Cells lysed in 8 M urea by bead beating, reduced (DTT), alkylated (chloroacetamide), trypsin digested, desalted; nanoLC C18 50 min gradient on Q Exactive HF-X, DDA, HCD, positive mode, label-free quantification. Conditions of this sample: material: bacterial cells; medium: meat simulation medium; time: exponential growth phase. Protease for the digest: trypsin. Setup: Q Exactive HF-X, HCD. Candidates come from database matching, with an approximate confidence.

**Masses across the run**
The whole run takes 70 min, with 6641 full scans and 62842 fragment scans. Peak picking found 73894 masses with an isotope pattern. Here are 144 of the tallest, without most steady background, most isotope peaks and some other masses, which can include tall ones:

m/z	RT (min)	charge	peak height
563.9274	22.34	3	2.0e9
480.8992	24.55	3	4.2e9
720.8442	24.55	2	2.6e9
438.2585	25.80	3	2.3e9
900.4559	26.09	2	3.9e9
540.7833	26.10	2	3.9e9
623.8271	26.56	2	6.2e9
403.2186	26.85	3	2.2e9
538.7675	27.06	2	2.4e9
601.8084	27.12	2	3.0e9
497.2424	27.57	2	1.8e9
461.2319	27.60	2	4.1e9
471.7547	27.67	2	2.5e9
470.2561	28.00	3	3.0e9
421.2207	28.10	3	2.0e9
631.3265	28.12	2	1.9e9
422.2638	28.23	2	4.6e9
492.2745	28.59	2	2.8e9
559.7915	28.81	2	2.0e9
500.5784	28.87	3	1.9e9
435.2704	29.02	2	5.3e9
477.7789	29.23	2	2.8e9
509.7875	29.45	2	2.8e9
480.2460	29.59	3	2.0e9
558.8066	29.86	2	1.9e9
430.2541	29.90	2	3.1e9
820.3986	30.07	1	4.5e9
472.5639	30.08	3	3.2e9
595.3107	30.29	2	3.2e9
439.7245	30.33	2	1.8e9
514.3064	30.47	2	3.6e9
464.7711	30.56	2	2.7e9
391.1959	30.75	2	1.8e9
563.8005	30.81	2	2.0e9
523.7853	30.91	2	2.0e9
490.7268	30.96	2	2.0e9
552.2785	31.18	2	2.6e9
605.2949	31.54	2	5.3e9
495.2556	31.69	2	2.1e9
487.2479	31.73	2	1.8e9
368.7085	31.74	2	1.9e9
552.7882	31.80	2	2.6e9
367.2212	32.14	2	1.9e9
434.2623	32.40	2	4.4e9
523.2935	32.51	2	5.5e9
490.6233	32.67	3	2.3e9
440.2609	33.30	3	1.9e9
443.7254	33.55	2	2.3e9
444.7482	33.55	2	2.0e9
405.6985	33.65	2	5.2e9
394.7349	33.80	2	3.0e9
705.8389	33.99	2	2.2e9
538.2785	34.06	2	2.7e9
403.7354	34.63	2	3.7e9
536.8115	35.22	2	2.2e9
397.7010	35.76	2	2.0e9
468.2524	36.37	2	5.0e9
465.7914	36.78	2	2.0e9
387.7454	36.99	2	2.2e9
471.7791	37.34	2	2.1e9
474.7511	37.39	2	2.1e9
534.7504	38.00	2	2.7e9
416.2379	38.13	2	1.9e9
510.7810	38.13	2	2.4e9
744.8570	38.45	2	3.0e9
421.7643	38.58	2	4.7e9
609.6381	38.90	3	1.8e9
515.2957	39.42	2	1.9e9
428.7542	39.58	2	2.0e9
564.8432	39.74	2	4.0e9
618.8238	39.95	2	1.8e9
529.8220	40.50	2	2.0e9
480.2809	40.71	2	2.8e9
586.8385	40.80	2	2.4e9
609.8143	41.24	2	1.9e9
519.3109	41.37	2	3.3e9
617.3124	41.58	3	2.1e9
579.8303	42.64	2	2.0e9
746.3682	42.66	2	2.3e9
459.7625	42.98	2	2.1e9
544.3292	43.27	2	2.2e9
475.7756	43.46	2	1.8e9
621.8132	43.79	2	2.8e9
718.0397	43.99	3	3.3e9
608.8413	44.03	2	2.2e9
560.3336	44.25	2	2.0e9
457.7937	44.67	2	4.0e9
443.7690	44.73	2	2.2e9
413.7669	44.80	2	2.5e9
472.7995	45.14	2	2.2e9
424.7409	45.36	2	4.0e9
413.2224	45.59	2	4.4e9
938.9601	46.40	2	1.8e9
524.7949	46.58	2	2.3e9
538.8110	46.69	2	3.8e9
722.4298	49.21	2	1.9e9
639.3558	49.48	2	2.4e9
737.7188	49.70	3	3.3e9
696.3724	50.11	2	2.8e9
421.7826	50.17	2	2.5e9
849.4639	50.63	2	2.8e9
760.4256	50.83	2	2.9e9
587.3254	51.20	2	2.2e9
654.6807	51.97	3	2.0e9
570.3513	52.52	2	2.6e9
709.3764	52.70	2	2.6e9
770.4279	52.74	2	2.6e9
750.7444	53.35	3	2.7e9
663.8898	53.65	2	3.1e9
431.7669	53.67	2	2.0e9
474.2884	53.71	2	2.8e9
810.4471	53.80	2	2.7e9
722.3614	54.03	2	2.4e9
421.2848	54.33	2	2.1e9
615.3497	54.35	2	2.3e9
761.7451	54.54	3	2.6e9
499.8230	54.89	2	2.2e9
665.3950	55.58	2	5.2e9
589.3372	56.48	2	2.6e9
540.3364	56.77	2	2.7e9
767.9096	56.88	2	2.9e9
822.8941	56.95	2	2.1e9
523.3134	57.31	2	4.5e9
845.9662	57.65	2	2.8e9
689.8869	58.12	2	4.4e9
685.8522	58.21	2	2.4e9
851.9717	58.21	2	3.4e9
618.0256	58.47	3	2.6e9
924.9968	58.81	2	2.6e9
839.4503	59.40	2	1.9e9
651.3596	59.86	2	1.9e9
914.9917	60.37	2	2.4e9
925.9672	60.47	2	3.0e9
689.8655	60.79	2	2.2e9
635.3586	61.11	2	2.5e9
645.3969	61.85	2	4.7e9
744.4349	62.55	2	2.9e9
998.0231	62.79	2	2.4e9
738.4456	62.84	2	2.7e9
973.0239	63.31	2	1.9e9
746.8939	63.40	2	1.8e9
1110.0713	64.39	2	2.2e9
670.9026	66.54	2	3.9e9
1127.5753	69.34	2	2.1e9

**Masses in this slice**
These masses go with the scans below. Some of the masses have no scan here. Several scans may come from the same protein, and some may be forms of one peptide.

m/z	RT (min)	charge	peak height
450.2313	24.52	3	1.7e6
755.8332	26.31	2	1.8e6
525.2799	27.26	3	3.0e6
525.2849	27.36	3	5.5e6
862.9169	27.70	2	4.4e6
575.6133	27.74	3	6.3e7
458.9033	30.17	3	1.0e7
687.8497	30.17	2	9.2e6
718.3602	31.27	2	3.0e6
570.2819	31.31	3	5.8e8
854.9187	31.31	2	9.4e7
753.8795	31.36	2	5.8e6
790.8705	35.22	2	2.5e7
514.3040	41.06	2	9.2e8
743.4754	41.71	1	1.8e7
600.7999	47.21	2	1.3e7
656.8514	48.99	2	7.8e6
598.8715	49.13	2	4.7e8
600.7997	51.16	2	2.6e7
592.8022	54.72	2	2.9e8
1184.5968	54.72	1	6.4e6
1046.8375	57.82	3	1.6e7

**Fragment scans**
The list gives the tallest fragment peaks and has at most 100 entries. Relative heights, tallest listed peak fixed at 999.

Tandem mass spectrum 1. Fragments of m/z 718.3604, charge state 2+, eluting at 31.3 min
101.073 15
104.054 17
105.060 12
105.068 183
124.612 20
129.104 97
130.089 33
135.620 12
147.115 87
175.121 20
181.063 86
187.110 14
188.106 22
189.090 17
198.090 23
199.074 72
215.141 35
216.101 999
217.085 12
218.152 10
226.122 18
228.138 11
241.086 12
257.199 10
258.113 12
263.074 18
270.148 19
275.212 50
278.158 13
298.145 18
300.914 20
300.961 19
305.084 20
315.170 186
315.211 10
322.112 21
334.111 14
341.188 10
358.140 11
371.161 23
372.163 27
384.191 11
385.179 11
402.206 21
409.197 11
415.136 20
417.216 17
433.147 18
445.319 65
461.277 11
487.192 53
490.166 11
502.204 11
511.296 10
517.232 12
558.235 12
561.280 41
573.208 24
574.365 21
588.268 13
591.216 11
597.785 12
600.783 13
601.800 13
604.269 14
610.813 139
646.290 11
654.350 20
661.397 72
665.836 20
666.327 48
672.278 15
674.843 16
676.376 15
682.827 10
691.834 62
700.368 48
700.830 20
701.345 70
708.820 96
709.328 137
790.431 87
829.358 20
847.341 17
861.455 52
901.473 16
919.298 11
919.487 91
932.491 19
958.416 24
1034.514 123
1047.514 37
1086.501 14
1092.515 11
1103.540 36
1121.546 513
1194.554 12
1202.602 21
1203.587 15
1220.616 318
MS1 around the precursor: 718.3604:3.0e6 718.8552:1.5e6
Candidates: {"SQVSDEESEGLKK": "very strong, 99%"}
Marked peaks: 101.073 is imm Q, 129.104 is y1-H2O, 130.089 is y1-NH3, 147.115 is y1, 187.110 is int. VS, 188.106 is a2, 189.090 is int. ES-CO, 198.090 is b2-H2O, 199.074 is b2-NH3, 216.101 is b2, 217.085 is int. ES, 228.138 is int. QV, 257.199 is y2-H2O, 275.212 is y2, 298.145 is b3-NH3, 315.170 is b3, 384.191 is b4-H2O, 385.179 is b4-NH3, 402.206 is b4, 445.319 is y4, 517.232 is b5, 561.280 is y10 2+, 574.365 is y5, 610.813 is y11 2+, 661.397 is y6, 665.836 is y12-H2O 2+, 666.327 is y12-NH3 2+, 674.843 is y12 2+, 901.473 is y8-H2O, 919.487 is y8, 1034.514 is y9, 1103.540 is y10-H2O, 1121.546 is y10, 1202.602 is y11-H2O, 1203.587 is y11-NH3, 1220.616 is y11

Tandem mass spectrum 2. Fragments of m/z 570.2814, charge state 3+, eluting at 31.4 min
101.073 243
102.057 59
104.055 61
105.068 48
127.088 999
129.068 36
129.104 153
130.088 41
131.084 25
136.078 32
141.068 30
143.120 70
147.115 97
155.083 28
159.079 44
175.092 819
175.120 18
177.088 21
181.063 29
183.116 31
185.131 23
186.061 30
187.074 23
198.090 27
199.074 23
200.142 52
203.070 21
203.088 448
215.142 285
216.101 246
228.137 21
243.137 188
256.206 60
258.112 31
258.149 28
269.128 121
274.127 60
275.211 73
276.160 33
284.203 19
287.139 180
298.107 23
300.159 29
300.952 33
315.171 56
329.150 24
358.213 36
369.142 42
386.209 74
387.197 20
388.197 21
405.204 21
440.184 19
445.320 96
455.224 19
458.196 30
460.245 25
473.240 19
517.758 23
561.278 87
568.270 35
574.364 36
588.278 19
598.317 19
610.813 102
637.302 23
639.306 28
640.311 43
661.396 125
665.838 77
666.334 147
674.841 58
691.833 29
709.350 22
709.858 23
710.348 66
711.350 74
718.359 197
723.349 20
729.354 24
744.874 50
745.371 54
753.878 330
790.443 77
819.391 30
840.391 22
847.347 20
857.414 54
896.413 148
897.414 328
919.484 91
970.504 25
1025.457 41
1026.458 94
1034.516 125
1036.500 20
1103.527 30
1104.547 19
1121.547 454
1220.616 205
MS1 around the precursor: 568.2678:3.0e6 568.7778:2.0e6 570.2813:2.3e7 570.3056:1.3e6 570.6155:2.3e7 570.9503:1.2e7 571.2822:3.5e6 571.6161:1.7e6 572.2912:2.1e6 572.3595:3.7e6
Relative to scan 1, this peptide measures about 273.12 Da heavier. Recurring here: that scan's y6, y8, y9, y10, y10 2+, y11, y11 2+ and y12 2+.
Candidates: {"AMASQVSDEESEGLKK": "very strong, 99%"}
Marked peaks: 101.073 is imm Q, 102.057 is imm E, 104.055 is imm M, 129.104 is y1-H2O, 130.088 is y1-NH3, 131.084 is int. AS-CO, 141.068 is int. AS-H2O, 147.115 is y1, 159.079 is int. AS, 175.092 is a2, 187.074 is int. EG, 198.090 is int. SQ-H2O, 200.142 is int. QV-CO, 203.070 is int. SD, 203.088 is b2, 216.101 is int. SQ, 228.137 is int. QV, 269.128 is int. ASQ-H2O, 274.127 is b3, 275.211 is y2, 287.139 is int. ASQ, 300.159 is int. EGL, 315.171 is int. SQV, 386.209 is int. ASQV, 445.320 is y4, 460.245 is y8 2+, 517.758 is y9 2+, 561.278 is y10 2+, 574.364 is y5, 610.813 is y11 2+, 661.396 is y6, 665.838 is y12-H2O 2+, 666.334 is y12-NH3 2+, 674.841 is y12 2+, 709.350 is y13-H2O 2+, 709.858 is y13-H2O 2+ iso1, 718.359 is y13 2+, 744.874 is y14-H2O 2+, 745.371 is y14-NH3 2+, 753.878 is y14 2+, 790.443 is y7, 919.484 is y8, 1034.516 is y9, 1103.527 is y10-H2O, 1121.547 is y10, 1220.616 is y11

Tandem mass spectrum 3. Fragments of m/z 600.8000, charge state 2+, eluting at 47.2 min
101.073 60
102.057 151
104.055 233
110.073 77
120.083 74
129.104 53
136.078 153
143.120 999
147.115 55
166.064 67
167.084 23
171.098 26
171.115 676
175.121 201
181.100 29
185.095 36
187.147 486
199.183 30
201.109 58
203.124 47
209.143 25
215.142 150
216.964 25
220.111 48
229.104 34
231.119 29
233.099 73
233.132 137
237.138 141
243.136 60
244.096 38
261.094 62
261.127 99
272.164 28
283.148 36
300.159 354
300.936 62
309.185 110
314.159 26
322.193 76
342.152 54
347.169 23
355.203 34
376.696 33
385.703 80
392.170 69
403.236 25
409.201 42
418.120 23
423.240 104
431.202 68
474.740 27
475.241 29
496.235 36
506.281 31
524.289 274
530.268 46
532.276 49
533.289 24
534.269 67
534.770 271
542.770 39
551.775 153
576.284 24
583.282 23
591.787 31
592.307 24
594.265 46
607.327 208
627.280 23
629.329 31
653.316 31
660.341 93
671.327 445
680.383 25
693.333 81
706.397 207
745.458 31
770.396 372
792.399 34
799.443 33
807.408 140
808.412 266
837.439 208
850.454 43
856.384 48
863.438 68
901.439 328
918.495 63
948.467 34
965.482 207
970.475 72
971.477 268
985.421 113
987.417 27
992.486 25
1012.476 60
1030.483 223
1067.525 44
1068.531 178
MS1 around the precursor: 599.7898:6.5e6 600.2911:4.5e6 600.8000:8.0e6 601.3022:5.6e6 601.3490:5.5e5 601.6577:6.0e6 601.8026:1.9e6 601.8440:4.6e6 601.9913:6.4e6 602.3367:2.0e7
Candidates: {"GLEMVM[+15.9949]TTFR": "very strong, 99%"}
Marked peaks: 102.057 is imm E, 104.055 is imm M, 120.083 is imm F, 143.120 is a2, 171.115 is b2, 175.121 is y1, 203.124 is int. MV-CO, 215.142 is int. LE-CO, 231.119 is int. MV, 233.099 is int. EM-CO, 243.136 is int. LE, 261.094 is int. EM, 272.164 is a3, 300.159 is b3, 322.193 is y2, 376.696 is y6-H2O 2+, 385.703 is y6 2+, 423.240 is y3, 431.202 is b4, 506.281 is y4-H2O, 524.289 is y4, 530.268 is b5, 607.327 is y5-CH4SO, 653.316 is y5-H2O, 671.327 is y5, 706.397 is y6-CH4SO, 770.396 is y6, 837.439 is y7-CH4SO, 901.439 is y7, 1012.476 is y8-H2O, 1030.483 is y8
Probably co-isolated: MPYFQEIDR (2+), giving 229.104 is b2, 392.170 is b3, 403.236 is y3, 532.276 is y4, 660.341 is y5, 807.408 is y6, 970.475 is y7, 1067.525 is y8

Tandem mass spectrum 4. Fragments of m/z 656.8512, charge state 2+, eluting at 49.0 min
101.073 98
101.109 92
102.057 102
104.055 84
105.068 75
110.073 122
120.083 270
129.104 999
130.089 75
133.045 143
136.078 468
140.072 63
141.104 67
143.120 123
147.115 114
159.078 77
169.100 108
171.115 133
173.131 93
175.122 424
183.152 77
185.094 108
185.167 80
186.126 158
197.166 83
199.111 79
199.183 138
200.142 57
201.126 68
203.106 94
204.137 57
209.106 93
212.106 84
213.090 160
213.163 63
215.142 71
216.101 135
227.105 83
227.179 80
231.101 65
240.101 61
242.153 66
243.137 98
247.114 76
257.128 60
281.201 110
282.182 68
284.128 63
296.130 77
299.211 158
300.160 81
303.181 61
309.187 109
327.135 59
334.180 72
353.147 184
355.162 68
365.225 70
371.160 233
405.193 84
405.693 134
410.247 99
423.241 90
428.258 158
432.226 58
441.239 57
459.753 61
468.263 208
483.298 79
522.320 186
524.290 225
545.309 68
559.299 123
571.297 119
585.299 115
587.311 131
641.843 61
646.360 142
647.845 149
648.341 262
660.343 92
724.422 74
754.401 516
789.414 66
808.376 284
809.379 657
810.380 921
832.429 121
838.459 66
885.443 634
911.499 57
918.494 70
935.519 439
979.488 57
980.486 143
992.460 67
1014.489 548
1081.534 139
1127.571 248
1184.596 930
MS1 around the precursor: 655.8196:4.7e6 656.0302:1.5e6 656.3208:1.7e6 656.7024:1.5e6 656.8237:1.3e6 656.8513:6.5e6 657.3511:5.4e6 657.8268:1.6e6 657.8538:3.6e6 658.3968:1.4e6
Relative to scan 3, the neutral mass is about 112.10 Da heavier. The peaks in common include scan 3's y1, y3 and y4.
Candidates: {"KGLEMVMTTFR": "very strong, 99%"}
Marked peaks: 101.109 is a1, 102.057 is imm E, 104.055 is imm M, 120.083 is imm F, 169.100 is b2-NH3, 175.122 is y1, 186.126 is b2, 281.201 is b3-H2O, 282.182 is b3-NH3, 299.211 is b3, 300.160 is int. GLE, 410.247 is b4-H2O, 423.241 is y3, 428.258 is b4, 524.290 is y4, 559.299 is b5, 647.845 is p-H2O 2+, 648.341 is p-NH3 2+, 754.401 is y6, 789.414 is b7, 885.443 is y7, 1014.489 is y8, 1127.571 is y9, 1184.596 is y10

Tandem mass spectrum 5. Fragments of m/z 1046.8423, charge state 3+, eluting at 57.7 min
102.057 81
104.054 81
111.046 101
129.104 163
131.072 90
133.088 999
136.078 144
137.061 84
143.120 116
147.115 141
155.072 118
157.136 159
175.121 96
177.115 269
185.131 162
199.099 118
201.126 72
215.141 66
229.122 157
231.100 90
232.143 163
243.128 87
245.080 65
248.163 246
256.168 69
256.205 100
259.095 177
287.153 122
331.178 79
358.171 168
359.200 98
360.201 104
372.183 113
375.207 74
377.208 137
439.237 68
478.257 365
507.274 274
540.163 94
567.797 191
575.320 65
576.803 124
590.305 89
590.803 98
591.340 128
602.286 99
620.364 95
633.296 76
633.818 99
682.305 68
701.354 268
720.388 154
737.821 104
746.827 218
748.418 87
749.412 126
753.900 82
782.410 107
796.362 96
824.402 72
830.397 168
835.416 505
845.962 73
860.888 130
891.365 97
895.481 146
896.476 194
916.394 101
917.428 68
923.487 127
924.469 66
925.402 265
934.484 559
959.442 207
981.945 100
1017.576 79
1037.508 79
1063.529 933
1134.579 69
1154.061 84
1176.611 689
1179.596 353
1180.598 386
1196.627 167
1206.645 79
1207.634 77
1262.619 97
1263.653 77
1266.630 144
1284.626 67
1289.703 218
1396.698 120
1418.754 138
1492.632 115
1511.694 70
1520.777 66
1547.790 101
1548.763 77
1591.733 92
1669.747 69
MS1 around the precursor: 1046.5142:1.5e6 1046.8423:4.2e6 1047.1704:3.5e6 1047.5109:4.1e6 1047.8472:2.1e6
Candidates: {"NKTEEVEESTDTEVEELIEVDELTETK": "very strong, 99%"}
Marked peaks: 102.057 is imm E, 129.104 is y1-H2O, 147.115 is y1, 201.126 is int. EV-CO, 215.141 is int. LT, 229.122 is int. EV, 231.100 is int. TE, 245.080 is int. DE, 248.163 is y2, 259.095 is int. EE, 359.200 is y3-H2O, 372.183 is int. EEL, 377.208 is y3, 478.257 is y4, 591.340 is y5, 602.286 is b5, 682.305 is b12 2+, 701.354 is b6, 720.388 is y6, 737.821 is b13-H2O 2+, 746.827 is b13 2+, 796.362 is b14 2+, 830.397 is b7, 835.416 is y7, 860.888 is b15 2+, 916.394 is b16-H2O 2+, 925.402 is b16 2+, 934.484 is y8, 959.442 is b8, 981.945 is b17 2+, 1063.529 is y9, 1176.611 is y10, 1289.703 is y11, 1418.754 is y12, 1492.632 is b13, 1547.790 is y13, 1591.733 is b14

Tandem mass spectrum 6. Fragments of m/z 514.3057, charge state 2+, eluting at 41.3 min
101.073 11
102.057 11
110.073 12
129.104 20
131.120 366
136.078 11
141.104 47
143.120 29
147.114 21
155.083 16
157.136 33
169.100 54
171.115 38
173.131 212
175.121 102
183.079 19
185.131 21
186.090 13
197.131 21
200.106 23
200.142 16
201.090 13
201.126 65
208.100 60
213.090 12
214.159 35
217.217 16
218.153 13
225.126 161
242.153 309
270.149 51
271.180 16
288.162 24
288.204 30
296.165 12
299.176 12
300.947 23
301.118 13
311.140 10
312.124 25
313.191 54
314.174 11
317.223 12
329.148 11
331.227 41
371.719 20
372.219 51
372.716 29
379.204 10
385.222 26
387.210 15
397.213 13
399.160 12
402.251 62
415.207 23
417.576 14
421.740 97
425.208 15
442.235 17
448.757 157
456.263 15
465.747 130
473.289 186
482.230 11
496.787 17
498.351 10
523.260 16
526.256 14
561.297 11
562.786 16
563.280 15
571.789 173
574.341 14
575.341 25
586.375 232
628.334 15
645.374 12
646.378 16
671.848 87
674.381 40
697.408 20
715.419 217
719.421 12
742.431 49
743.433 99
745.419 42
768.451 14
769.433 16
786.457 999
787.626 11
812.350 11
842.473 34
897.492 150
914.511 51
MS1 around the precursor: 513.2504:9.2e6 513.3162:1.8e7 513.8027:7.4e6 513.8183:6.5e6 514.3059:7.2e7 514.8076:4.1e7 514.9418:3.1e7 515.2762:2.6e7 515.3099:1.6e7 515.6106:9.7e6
Candidates: {"LQAELANIR": "very strong, 99%"}
Marked peaks: 101.073 is imm Q, 102.057 is imm E, 157.136 is int. LA-CO, 175.121 is y1, 183.079 is int. AE-H2O, 185.131 is int. LA, 186.090 is int. AN, 200.106 is int. QA, 201.090 is int. AE, 214.159 is a2, 225.126 is b2-NH3, 242.153 is b2, 271.180 is y2-NH3, 288.204 is y2, 296.165 is b3-NH3, 299.176 is int. LAN, 311.140 is int. QAE-H2O, 313.191 is b3, 314.174 is int. AEL, 329.148 is int. QAE, 385.222 is y3-NH3, 402.251 is y3, 425.208 is b4-NH3, 442.235 is b4, 448.757 is y8-H2O 2+, 456.263 is y4-NH3, 473.289 is y4, 586.375 is y5, 697.408 is y6-H2O, 715.419 is y6, 768.451 is y7-H2O, 769.433 is y7-NH3, 786.457 is y7, 897.492 is y8-NH3, 914.511 is y8

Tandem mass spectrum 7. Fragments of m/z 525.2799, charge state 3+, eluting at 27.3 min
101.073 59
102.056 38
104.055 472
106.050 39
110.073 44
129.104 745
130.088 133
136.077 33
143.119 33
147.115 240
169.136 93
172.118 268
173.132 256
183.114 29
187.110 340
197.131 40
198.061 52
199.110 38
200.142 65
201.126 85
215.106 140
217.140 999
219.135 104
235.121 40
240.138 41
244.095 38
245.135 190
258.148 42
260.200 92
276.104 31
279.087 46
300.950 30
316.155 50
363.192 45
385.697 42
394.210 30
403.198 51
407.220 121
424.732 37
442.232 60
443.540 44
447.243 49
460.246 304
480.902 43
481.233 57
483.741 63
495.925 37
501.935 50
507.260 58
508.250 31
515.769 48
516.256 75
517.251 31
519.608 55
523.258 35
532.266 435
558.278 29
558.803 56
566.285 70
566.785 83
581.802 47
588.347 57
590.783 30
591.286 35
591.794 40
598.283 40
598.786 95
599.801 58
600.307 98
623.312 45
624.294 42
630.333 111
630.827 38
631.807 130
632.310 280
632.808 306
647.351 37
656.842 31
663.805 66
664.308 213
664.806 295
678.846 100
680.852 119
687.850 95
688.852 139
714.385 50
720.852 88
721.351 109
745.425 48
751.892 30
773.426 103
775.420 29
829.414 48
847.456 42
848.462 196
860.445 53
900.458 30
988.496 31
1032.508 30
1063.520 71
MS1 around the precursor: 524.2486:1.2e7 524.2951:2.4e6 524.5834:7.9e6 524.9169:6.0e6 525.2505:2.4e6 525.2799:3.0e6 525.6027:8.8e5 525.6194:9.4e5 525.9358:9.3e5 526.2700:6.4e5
Candidates: {"AKEEKQDLNEELK": "strong, 90%"}
Marked peaks: 101.073 is imm Q, 102.056 is imm E, 129.104 is y1-H2O, 130.088 is y1-NH3, 147.115 is y1, 183.114 is b2-NH3, 200.142 is b2, 260.200 is y2, 519.608 is p-NH3 3+, 558.803 is y9 2+, 678.846 is y11-H2O 2+, 687.850 is y11 2+, 714.385 is b6, 745.425 is y6, 751.892 is y12 2+, 829.414 is b7, 860.445 is y7, 988.496 is y8

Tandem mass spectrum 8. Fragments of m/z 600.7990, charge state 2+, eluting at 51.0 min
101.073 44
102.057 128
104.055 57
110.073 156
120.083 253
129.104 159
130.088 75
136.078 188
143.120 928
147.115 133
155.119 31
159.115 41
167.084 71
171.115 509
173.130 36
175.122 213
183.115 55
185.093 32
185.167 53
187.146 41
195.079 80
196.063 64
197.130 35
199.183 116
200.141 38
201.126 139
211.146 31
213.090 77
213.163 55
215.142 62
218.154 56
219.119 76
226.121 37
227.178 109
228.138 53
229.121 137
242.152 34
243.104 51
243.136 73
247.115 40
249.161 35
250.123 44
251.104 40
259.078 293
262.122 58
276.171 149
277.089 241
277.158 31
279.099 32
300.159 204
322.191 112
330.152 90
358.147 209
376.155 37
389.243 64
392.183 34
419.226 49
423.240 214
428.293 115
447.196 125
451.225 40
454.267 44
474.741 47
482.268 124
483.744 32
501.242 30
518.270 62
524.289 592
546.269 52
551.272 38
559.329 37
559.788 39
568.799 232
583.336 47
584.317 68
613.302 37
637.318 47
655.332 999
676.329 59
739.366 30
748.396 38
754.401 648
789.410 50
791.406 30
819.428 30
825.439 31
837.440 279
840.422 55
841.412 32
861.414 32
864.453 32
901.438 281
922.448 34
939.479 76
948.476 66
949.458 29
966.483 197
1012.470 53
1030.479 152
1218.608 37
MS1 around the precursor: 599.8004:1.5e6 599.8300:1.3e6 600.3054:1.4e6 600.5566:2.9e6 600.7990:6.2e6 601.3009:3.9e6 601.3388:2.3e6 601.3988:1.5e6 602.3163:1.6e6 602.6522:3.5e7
The same precursor as scan 3, but 4 min later. A modification may sit on another residue here, which would move the fragments between the two sites. The peaks in common include that scan's b2, b3, y1, y2, y3, y4, y7 and y8.
Candidates: {"GLEM[+15.9949]VMTTFR": "very strong, 99%"}
Marked peaks: 102.057 is imm E, 104.055 is imm M, 120.083 is imm F, 143.120 is a2, 171.115 is b2, 175.122 is y1, 215.142 is int. LE-CO, 219.119 is int. M[+15.9949]V-CO, 243.136 is int. LE, 247.115 is int. M[+15.9949]V, 259.078 is int. EM[+15.9949]-H2O, 277.089 is int. EM[+15.9949], 300.159 is b3, 322.191 is y2, 419.226 is y7-CH4SO 2+, 423.240 is y3, 447.196 is b4, 451.225 is y7 2+, 482.268 is b5-CH4SO, 518.270 is a5, 524.289 is y4, 546.269 is b5, 568.799 is p-CH4SO 2+, 637.318 is y5-H2O, 655.332 is y5, 754.401 is y6, 837.440 is y7-CH4SO, 901.438 is y7, 966.483 is y8-CH4SO, 1012.470 is y8-H2O, 1030.479 is y8

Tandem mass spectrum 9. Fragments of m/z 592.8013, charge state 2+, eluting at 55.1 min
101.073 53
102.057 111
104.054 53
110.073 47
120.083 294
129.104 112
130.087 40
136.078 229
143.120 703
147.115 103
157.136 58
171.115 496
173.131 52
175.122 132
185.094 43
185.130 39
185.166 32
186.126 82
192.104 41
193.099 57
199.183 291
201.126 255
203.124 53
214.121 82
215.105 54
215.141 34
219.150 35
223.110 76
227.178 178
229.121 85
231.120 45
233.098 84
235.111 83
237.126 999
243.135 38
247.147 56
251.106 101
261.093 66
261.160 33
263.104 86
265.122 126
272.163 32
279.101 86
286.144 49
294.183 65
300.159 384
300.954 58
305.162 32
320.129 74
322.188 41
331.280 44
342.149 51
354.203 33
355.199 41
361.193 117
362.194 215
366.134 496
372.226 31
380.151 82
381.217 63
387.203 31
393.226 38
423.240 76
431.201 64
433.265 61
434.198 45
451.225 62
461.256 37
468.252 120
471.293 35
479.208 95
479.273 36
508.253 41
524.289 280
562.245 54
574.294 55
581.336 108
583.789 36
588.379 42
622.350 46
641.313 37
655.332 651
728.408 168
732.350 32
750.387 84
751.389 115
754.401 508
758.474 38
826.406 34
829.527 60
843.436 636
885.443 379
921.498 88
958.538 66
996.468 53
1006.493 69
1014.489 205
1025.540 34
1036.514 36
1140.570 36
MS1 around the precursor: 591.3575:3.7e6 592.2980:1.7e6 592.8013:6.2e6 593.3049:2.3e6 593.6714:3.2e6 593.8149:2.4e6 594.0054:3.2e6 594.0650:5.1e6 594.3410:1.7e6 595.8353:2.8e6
Against scan 8, this peptide measures about 16.00 Da lighter. The peaks in common include scan 8's b2, b3, y1, y2, y3, y4, y5 and y6. Shifted by that mass: scan 8's b4 to 431.201, y7 to 885.443, y8 to 1014.489.
Candidates: {"GLEMVMTTFR": "very strong, 99%"}
Marked peaks: 102.057 is imm E, 104.054 is imm M, 120.083 is imm F, 143.120 is a2, 171.115 is b2, 175.122 is y1, 272.163 is a3, 300.159 is b3, 305.162 is y2-NH3, 322.188 is y2, 423.240 is y3, 431.201 is b4, 524.289 is y4, 655.332 is y5, 754.401 is y6, 885.443 is y7, 996.468 is y8-H2O, 1014.489 is y8

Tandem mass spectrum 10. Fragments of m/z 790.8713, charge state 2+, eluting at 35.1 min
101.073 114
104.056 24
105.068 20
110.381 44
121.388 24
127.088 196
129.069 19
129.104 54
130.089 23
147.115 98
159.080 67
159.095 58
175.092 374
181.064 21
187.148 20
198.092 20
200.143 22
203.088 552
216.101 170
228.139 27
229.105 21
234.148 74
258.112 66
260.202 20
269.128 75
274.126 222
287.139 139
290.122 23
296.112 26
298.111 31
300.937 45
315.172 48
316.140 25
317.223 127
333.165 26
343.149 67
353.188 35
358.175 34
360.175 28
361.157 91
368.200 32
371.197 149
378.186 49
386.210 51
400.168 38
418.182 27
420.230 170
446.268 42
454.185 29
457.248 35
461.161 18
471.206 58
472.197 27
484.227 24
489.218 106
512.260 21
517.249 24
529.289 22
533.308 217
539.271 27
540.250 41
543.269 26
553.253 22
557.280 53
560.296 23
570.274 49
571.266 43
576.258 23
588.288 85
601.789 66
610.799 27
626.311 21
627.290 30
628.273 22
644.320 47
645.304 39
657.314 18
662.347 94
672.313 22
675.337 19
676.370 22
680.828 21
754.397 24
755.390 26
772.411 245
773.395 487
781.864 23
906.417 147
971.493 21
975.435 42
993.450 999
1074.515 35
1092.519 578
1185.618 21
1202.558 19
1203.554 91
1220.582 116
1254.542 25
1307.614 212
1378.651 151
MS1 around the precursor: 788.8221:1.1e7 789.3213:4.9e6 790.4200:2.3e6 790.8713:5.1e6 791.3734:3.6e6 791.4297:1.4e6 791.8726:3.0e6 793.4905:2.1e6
Relative to scan 2, this peptide measures about 128.09 Da lighter. Shared peaks include that scan's b2, b3 and y1. Shifted by that mass: that scan's y4 to 317.223 (y3 here), y5 to 446.268 (y4 here), y7 to 662.347 (y6 here), y9 to 906.417 (y8 here), y10 to 993.450 (y9 here).
Candidates: {"AMASQVSDEESEGLK": "very strong, 99%"}
Marked peaks: 101.073 is imm Q, 104.056 is imm M, 129.104 is y1-H2O, 130.089 is y1-NH3, 147.115 is y1, 159.080 is int. AS, 175.092 is a2, 198.092 is int. SQ-H2O, 200.143 is int. QV-CO, 203.088 is b2, 216.101 is int. SQ, 228.139 is int. QV, 260.202 is y2, 269.128 is int. ASQ-H2O, 274.126 is b3, 287.139 is int. ASQ, 290.122 is int. MAS, 315.172 is int. SQV, 317.223 is y3, 333.165 is a4, 343.149 is b4-H2O, 361.157 is b4, 386.210 is int. ASQV, 418.182 is int. MASQ, 446.268 is y4, 461.161 is int. SDEE, 471.206 is b5-H2O, 472.197 is b5-NH3, 489.218 is b5, 560.296 is a6, 570.274 is b6-H2O, 571.266 is b6-NH3, 588.288 is b6, 601.789 is y11-H2O 2+, 610.799 is y11 2+, 645.304 is y12-H2O 2+, 657.314 is b7-H2O, 662.347 is y6, 680.828 is y13-H2O 2+, 781.864 is p-H2O 2+, 906.417 is y8, 975.435 is y9-H2O, 993.450 is y9, 1074.515 is y10-H2O, 1092.519 is y10, 1203.554 is y11-NH3, 1220.582 is y11, 1307.614 is y12, 1378.651 is y13

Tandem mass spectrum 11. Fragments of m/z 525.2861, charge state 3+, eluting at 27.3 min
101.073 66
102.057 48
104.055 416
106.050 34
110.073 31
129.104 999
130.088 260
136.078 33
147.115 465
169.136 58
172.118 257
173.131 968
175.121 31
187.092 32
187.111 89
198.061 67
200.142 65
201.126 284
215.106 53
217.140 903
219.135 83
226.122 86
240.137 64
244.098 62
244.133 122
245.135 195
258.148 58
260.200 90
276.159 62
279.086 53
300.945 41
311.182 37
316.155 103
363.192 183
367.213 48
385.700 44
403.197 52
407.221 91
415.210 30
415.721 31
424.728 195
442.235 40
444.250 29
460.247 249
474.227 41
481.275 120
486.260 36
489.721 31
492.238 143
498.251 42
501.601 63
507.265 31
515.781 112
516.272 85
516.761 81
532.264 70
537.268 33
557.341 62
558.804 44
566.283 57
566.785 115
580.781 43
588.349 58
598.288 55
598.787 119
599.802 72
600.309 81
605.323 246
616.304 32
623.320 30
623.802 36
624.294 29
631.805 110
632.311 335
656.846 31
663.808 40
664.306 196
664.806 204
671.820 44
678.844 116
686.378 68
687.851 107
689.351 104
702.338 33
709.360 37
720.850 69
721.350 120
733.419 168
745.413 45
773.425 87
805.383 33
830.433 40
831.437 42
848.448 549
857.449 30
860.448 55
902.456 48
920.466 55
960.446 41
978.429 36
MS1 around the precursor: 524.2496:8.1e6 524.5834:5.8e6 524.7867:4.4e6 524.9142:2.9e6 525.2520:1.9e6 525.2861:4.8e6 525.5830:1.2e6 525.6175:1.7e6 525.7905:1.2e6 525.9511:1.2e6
Same precursor as scan 7 and at about the same time. Recurring here: scan 7's b2, y1, y2, y6, y7, y9 2+ and y11 2+.
Candidates: {"AKEEKQDLNEELK": "strong, 90%"}
Marked peaks: 101.073 is imm Q, 102.057 is imm E, 129.104 is y1-H2O, 130.088 is y1-NH3, 147.115 is y1, 200.142 is b2, 260.200 is y2, 415.210 is b7 2+, 501.601 is y12 3+, 558.804 is y9 2+, 678.844 is y11-H2O 2+, 687.851 is y11 2+, 745.413 is y6, 860.448 is y7
Probably co-isolated: SLDKIESEK (2+), giving 201.126 is b2, 276.159 is y2, 316.155 is b3, 363.192 is y3, 444.250 is b4, 492.238 is y4, 557.341 is b5, 605.323 is y5, 686.378 is b6, 733.419 is y6, 848.448 is y7, 902.456 is b8

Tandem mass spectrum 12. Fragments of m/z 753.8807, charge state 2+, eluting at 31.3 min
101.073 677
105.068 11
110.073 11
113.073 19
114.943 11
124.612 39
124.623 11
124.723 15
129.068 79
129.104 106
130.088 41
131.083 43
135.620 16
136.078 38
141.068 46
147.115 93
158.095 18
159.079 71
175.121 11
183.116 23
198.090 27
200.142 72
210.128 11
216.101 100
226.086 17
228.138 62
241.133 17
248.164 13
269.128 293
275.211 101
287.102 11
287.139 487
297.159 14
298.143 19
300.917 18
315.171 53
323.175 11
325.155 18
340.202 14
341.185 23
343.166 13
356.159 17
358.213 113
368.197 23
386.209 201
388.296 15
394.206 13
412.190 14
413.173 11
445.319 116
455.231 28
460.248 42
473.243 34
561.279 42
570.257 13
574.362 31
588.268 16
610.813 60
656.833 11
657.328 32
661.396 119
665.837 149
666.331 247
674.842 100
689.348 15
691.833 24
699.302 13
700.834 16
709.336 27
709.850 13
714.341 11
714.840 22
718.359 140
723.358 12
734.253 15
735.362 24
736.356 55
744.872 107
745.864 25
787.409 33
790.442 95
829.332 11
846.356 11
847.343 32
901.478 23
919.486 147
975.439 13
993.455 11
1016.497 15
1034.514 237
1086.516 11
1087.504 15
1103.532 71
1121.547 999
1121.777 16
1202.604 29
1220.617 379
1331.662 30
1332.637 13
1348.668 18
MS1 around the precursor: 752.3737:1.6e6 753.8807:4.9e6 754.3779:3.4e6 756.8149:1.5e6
Compared with scan 1, this peptide measures about 71.04 Da heavier. Recurring here: scan 1's y6, y8, y9, y10, y10 2+, y11, y11 2+ and y12 2+. Shifted by that mass: scan 1's b2 to 287.139 (b3 here), b3 to 386.209 (b4 here), b4 to 473.243 (b5 here), b5 to 588.268 (b6 here).
Candidates: {"ASQVSDEESEGLKK": "very strong, 99%"}
Marked peaks: 101.073 is imm Q, 129.104 is y1-H2O, 130.088 is y1-NH3, 131.083 is a2, 141.068 is b2-H2O, 147.115 is y1, 159.079 is b2, 198.090 is int. SQ-H2O, 200.142 is int. QV-CO, 216.101 is int. SQ, 228.138 is int. QV, 269.128 is b3-H2O, 275.211 is y2, 287.139 is b3, 297.159 is int. SQV-H2O, 315.171 is int. SQV, 358.213 is a4, 368.197 is b4-H2O, 386.209 is b4, 388.296 is y3, 445.319 is y4, 455.231 is b5-H2O, 460.248 is y8 2+, 473.243 is b5, 561.279 is y10 2+, 570.257 is b6-H2O, 574.362 is y5, 588.268 is b6, 610.813 is y11 2+, 661.396 is y6, 665.837 is y12-H2O 2+, 666.331 is y12-NH3 2+, 674.842 is y12 2+, 699.302 is b7-H2O, 709.850 is y13-NH3 2+, 718.359 is y13 2+, 744.872 is p-H2O 2+, 790.442 is y7, 829.332 is b8-NH3, 846.356 is b8, 901.478 is y8-H2O, 919.486 is y8, 1016.497 is y9-H2O, 1034.514 is y9, 1103.532 is y10-H2O, 1121.547 is y10, 1202.604 is y11-H2O, 1220.617 is y11, 1331.662 is y12-NH3, 1348.668 is y12

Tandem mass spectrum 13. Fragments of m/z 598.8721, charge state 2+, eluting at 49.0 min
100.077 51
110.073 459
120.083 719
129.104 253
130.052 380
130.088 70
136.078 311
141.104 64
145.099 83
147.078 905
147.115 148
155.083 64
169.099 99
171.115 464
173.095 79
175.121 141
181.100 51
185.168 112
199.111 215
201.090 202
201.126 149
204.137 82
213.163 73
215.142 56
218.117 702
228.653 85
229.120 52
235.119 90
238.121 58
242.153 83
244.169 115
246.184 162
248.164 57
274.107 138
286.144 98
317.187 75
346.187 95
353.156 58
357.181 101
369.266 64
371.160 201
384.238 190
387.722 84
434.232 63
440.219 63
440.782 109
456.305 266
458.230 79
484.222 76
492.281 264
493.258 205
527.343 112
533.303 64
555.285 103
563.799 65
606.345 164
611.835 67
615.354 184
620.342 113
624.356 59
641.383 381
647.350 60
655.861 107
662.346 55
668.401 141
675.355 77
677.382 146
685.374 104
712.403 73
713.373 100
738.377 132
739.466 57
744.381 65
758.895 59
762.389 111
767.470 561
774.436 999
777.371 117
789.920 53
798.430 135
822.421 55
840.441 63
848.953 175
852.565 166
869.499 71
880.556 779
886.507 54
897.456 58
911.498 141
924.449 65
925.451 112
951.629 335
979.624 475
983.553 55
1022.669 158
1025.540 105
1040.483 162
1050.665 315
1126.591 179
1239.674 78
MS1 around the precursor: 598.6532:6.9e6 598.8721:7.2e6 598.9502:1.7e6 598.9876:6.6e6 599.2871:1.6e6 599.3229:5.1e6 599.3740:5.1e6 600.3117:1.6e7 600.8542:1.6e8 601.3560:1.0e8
Candidates: {"VLRPAMVIVAQ": "very strong, 99%"}
Marked peaks: 130.052 is y1-NH3, 147.078 is y1, 185.168 is a2, 201.090 is y2-NH3, 213.163 is b2, 218.117 is y2, 317.187 is y3, 369.266 is b3, 384.238 is b7 2+, 440.782 is b8 2+, 668.401 is b6, 767.470 is b7, 852.565 is a8, 880.556 is b8, 951.629 is a9, 979.624 is b9, 1022.669 is a10, 1050.665 is b10

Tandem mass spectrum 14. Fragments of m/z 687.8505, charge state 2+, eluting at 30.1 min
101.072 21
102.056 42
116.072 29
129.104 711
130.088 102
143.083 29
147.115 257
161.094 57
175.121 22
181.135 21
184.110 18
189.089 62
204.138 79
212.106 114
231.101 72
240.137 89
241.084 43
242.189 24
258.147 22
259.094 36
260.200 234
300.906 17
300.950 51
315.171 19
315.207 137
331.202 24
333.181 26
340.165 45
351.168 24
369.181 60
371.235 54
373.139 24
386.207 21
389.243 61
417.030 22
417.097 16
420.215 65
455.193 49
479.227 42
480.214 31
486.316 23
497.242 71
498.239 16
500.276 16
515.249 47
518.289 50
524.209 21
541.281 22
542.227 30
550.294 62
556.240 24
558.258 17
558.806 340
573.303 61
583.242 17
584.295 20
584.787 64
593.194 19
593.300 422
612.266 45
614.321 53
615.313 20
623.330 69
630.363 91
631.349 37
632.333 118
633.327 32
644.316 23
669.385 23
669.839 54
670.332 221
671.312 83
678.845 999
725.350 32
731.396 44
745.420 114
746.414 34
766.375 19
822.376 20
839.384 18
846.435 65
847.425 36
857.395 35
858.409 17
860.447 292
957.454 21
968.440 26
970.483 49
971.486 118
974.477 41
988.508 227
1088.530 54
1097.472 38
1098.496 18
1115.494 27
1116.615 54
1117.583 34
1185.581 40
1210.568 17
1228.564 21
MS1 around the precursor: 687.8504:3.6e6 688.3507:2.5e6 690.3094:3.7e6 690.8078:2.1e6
Relative to scan 7, this peptide measures about 199.13 Da lighter. The peaks in common include that scan's y1, y2, y6, y7, y8 and y9 2+. Shifted by that mass: scan 7's b6 to 515.249 (b4 here).
Candidates: {"EEKQDLNEELK": "very strong, 99%"}
Marked peaks: 101.072 is imm Q, 102.056 is a1, 129.104 is y1-H2O, 130.088 is y1-NH3, 147.115 is y1, 231.101 is a2, 240.137 is int. EK-H2O, 241.084 is b2-H2O, 242.189 is y2-H2O, 258.147 is int. EK, 259.094 is b2, 260.200 is y2, 369.181 is b3-H2O, 371.235 is y3-H2O, 373.139 is int. NEE, 386.207 is int. EKQ, 389.243 is y3, 497.242 is b4-H2O, 500.276 is y4-H2O, 515.249 is b4, 518.289 is y4, 550.294 is y9-NH3 2+, 558.258 is b9 2+, 558.806 is y9 2+, 612.266 is b5-H2O, 614.321 is y5-H2O, 615.313 is y5-NH3, 623.330 is y10 2+, 632.333 is y5, 678.845 is p-H2O 2+, 725.350 is b6-H2O, 745.420 is y6, 860.447 is y7, 968.440 is b8-H2O, 970.483 is y8-H2O, 971.486 is y8-NH3, 988.508 is y8, 1115.494 is b9, 1116.615 is y9, 1210.568 is b10-H2O

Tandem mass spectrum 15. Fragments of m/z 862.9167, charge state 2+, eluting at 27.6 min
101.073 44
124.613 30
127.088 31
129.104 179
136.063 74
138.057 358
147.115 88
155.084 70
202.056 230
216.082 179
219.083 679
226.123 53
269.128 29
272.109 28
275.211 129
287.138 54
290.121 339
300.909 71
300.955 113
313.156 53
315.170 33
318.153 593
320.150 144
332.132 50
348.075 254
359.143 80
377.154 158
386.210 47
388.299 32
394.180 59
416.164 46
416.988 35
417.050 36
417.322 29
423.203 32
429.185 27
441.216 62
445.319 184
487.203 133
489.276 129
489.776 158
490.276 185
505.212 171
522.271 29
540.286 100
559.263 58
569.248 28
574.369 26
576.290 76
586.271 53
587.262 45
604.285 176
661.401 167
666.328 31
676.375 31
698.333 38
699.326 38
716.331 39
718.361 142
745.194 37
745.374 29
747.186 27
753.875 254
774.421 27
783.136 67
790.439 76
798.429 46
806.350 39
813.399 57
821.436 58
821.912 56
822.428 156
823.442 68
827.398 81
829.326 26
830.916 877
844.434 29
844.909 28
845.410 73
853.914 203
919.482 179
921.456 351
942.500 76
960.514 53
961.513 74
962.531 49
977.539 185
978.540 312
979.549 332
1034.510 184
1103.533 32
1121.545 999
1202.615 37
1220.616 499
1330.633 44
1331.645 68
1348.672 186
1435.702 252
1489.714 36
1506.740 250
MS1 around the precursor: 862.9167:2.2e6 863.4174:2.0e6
Against scan 2, the neutral mass is about 16.00 Da heavier. Recurring here: scan 2's y6, y7, y8, y9, y10, y11, y13 2+ and y14 2+. Shifted by that mass: scan 2's b2 to 219.083, b3 to 290.121.
Candidates: {"AM[+15.9949]ASQVSDEESEGLKK": "very strong, 99%"}
Marked peaks: 101.073 is imm Q, 129.104 is y1-H2O, 147.115 is y1, 155.084 is b2-CH4SO, 219.083 is b2, 226.123 is b3-CH4SO, 269.128 is int. ASQ-H2O, 272.109 is b3-H2O, 275.211 is y2, 287.138 is int. ASQ, 290.121 is b3, 313.156 is b4-CH4SO, 315.170 is int. SQV, 359.143 is b4-H2O, 377.154 is b4, 386.210 is int. ASQV, 388.299 is y3, 441.216 is b5-CH4SO, 445.319 is y4, 487.203 is b5-H2O, 505.212 is b5, 540.286 is b6-CH4SO, 574.369 is y5, 576.290 is a6, 586.271 is b6-H2O, 587.262 is b6-NH3, 604.285 is b6, 661.401 is y6, 666.328 is y12-NH3 2+, 718.361 is y13 2+, 745.374 is y14-NH3 2+, 753.875 is y14 2+, 790.439 is y7, 806.350 is b8, 827.398 is y15 2+, 830.916 is p-CH4SO 2+, 853.914 is p-H2O 2+, 919.482 is y8, 1034.510 is y9, 1103.533 is y10-H2O, 1121.545 is y10, 1202.615 is y11-H2O, 1220.616 is y11, 1331.645 is y12-NH3, 1348.672 is y12, 1435.702 is y13, 1489.714 is y14-NH3, 1506.740 is y14

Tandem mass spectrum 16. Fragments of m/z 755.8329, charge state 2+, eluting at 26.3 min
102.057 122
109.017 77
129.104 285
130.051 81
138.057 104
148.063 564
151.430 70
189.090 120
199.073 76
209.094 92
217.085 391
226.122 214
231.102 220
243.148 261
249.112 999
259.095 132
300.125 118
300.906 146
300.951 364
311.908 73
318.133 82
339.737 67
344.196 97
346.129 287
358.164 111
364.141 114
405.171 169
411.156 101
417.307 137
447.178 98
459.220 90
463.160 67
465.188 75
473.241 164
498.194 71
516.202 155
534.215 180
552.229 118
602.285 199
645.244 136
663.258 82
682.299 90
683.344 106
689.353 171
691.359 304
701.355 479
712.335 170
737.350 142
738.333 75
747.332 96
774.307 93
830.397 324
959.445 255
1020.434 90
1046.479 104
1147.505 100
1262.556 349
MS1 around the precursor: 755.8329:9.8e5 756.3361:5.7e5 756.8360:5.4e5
Against scan 5, this peptide measures about 1627.85 Da lighter. Recurring here: that scan's b5, b6, b7, b8 and b12 2+.
Candidates: {"NKTEEVEESTDTE": "very strong, 99%"}
Marked peaks: 102.057 is imm E, 130.051 is y1-H2O, 148.063 is y1, 189.090 is int. ST, 199.073 is int. ES-H2O, 217.085 is int. ES, 226.122 is b2-NH3, 231.102 is y2-H2O, 243.148 is b2, 249.112 is y2, 259.095 is int. EE, 300.125 is int. EST-H2O, 318.133 is int. EST, 344.196 is b3, 346.129 is y3-H2O, 358.164 is int. EEV, 364.141 is y3, 447.178 is y4-H2O, 465.188 is y4, 473.241 is b4, 534.215 is y5-H2O, 552.229 is y5, 602.285 is b5, 663.258 is y6-H2O, 682.299 is b12 2+, 683.344 is b6-H2O, 701.355 is b6, 830.397 is b7, 959.445 is b8, 1046.479 is b9, 1262.556 is b11

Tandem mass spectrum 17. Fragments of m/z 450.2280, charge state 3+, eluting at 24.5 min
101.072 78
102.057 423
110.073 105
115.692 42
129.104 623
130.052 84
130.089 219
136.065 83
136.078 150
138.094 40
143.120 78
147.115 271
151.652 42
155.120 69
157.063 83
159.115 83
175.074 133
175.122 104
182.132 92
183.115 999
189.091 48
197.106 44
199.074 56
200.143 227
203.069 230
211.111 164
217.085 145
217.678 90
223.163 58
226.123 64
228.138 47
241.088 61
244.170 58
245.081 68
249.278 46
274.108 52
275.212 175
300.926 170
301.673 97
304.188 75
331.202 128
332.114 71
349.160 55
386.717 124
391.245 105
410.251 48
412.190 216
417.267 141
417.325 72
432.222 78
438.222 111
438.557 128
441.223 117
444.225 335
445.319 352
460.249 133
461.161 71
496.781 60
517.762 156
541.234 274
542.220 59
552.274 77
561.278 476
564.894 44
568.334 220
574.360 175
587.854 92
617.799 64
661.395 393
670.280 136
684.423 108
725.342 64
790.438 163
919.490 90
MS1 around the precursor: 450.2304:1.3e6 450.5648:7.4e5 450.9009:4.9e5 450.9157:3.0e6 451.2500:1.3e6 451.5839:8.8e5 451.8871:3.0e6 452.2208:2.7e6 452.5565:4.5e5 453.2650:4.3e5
Relative to scan 1, the neutral mass is about 87.04 Da lighter. The peaks in common include that scan's y1, y2, y4, y5, y6, y8 and y10 2+.
Candidates: {"QVSDEESEGLKK": "very strong, 99%"}
Marked peaks: 101.072 is a1, 102.057 is imm E, 129.104 is y1-H2O, 130.089 is y1-NH3, 147.115 is y1, 175.074 is int. SD-CO, 189.091 is int. ES-CO, 199.074 is int. ES-H2O, 200.143 is a2, 203.069 is int. SD, 211.111 is b2-NH3, 217.085 is int. ES, 223.163 is y4 2+, 228.138 is b2, 245.081 is int. DE, 274.108 is int. SEG, 275.212 is y2, 331.202 is y6 2+, 332.114 is int. SDE, 386.717 is y7-H2O 2+, 412.190 is b4-H2O, 444.225 is p-H2O 3+, 445.319 is y4, 460.249 is y8 2+, 461.161 is int. SDEE, 517.762 is y9 2+, 541.234 is b5-H2O, 542.220 is b5-NH3, 552.274 is y10-H2O 2+, 561.278 is y10 2+, 574.360 is y5, 661.395 is y6, 670.280 is b6-H2O, 790.438 is y7, 919.490 is y8

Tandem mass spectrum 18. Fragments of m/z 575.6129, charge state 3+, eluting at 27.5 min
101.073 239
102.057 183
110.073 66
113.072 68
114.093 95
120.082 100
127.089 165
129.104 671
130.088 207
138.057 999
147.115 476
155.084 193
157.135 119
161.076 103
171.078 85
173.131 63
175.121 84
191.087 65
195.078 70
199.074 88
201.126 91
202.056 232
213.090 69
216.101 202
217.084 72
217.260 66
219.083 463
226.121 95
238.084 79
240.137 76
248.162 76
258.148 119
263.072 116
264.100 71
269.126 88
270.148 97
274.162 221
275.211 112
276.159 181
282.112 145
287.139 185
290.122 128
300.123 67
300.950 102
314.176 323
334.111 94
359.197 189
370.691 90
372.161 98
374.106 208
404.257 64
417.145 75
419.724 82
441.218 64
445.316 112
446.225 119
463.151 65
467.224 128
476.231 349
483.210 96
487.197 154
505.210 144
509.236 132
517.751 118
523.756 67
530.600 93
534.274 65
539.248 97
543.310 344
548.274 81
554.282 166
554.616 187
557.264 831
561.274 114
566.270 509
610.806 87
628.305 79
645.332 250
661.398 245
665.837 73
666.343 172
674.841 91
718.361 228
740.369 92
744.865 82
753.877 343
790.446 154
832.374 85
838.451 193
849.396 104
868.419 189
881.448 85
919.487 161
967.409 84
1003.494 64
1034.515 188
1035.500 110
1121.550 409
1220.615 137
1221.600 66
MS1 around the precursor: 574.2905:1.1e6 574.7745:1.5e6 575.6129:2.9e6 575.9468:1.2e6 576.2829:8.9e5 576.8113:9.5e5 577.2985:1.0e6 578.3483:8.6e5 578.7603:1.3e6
The same neutral mass as scan 15, in a different charge state and at about the same time. Shared peaks include that scan's y6, y7, y8, y9, y10, y11, y13 2+ and y14 2+.
Candidates: {"AM[+15.9949]ASQVSDEESEGLKK": "very strong, 99%"}
Marked peaks: 101.073 is imm Q, 102.057 is imm E, 129.104 is y1-H2O, 130.088 is y1-NH3, 147.115 is y1, 155.084 is b2-CH4SO, 191.087 is a2, 219.083 is b2, 226.121 is b3-CH4SO, 269.126 is int. ASQ-H2O, 275.211 is y2, 287.139 is int. ASQ, 290.122 is b3, 441.218 is b5-CH4SO, 445.316 is y4, 487.197 is b5-H2O, 505.210 is b5, 517.751 is y9 2+, 554.282 is p-CH4SO 3+, 554.616 is p-CH4SO 3+ iso1, 561.274 is y10 2+, 610.806 is y11 2+, 661.398 is y6, 665.837 is y12-H2O 2+, 674.841 is y12 2+, 718.361 is y13 2+, 744.865 is y14-H2O 2+, 753.877 is y14 2+, 790.446 is y7, 919.487 is y8, 1034.515 is y9, 1121.550 is y10, 1220.615 is y11

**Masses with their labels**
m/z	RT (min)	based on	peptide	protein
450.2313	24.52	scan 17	QVSDEESEGLKK	grpE
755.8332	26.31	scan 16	NKTEEVEESTDTE	grpE
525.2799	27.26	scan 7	AKEEKQDLNEELK	grpE
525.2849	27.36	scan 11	AKEEKQDLNEELK	grpE
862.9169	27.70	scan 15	AM[+15.9949]ASQVSDEESEGLKK	grpE
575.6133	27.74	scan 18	AM[+15.9949]ASQVSDEESEGLKK	grpE
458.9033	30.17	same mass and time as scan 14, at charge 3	EEKQDLNEELK	grpE
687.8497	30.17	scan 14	EEKQDLNEELK	grpE
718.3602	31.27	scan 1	SQVSDEESEGLKK	grpE
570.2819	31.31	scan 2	AMASQVSDEESEGLKK	grpE
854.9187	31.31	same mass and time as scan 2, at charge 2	AMASQVSDEESEGLKK	grpE
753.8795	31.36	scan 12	ASQVSDEESEGLKK	grpE
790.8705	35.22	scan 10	AMASQVSDEESEGLK	grpE
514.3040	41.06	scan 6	LQAELANIR	grpE
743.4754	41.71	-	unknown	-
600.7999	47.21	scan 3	GLEMVM[+15.9949]TTFR	grpE
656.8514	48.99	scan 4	KGLEMVMTTFR	grpE
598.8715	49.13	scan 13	VLRPAMVIVAQ	grpE
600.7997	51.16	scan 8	GLEM[+15.9949]VMTTFR	grpE
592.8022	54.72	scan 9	GLEMVMTTFR	grpE
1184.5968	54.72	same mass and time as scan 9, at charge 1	GLEMVMTTFR	grpE
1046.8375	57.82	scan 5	NKTEEVEESTDTEVEELIEVDELTETK	grpE

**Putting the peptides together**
- Scans 1, 2, 3, 4, 5, 6, 7, 8, 9, 10, 11, 12, 13, 14, 15, 16, 17 and 18: 13 peptides of Protein GrpE (grpE, A0AAW9JZN9). These scans cover residues 2-41, 54-62, 94-119 and 173-183 of its 183 residues.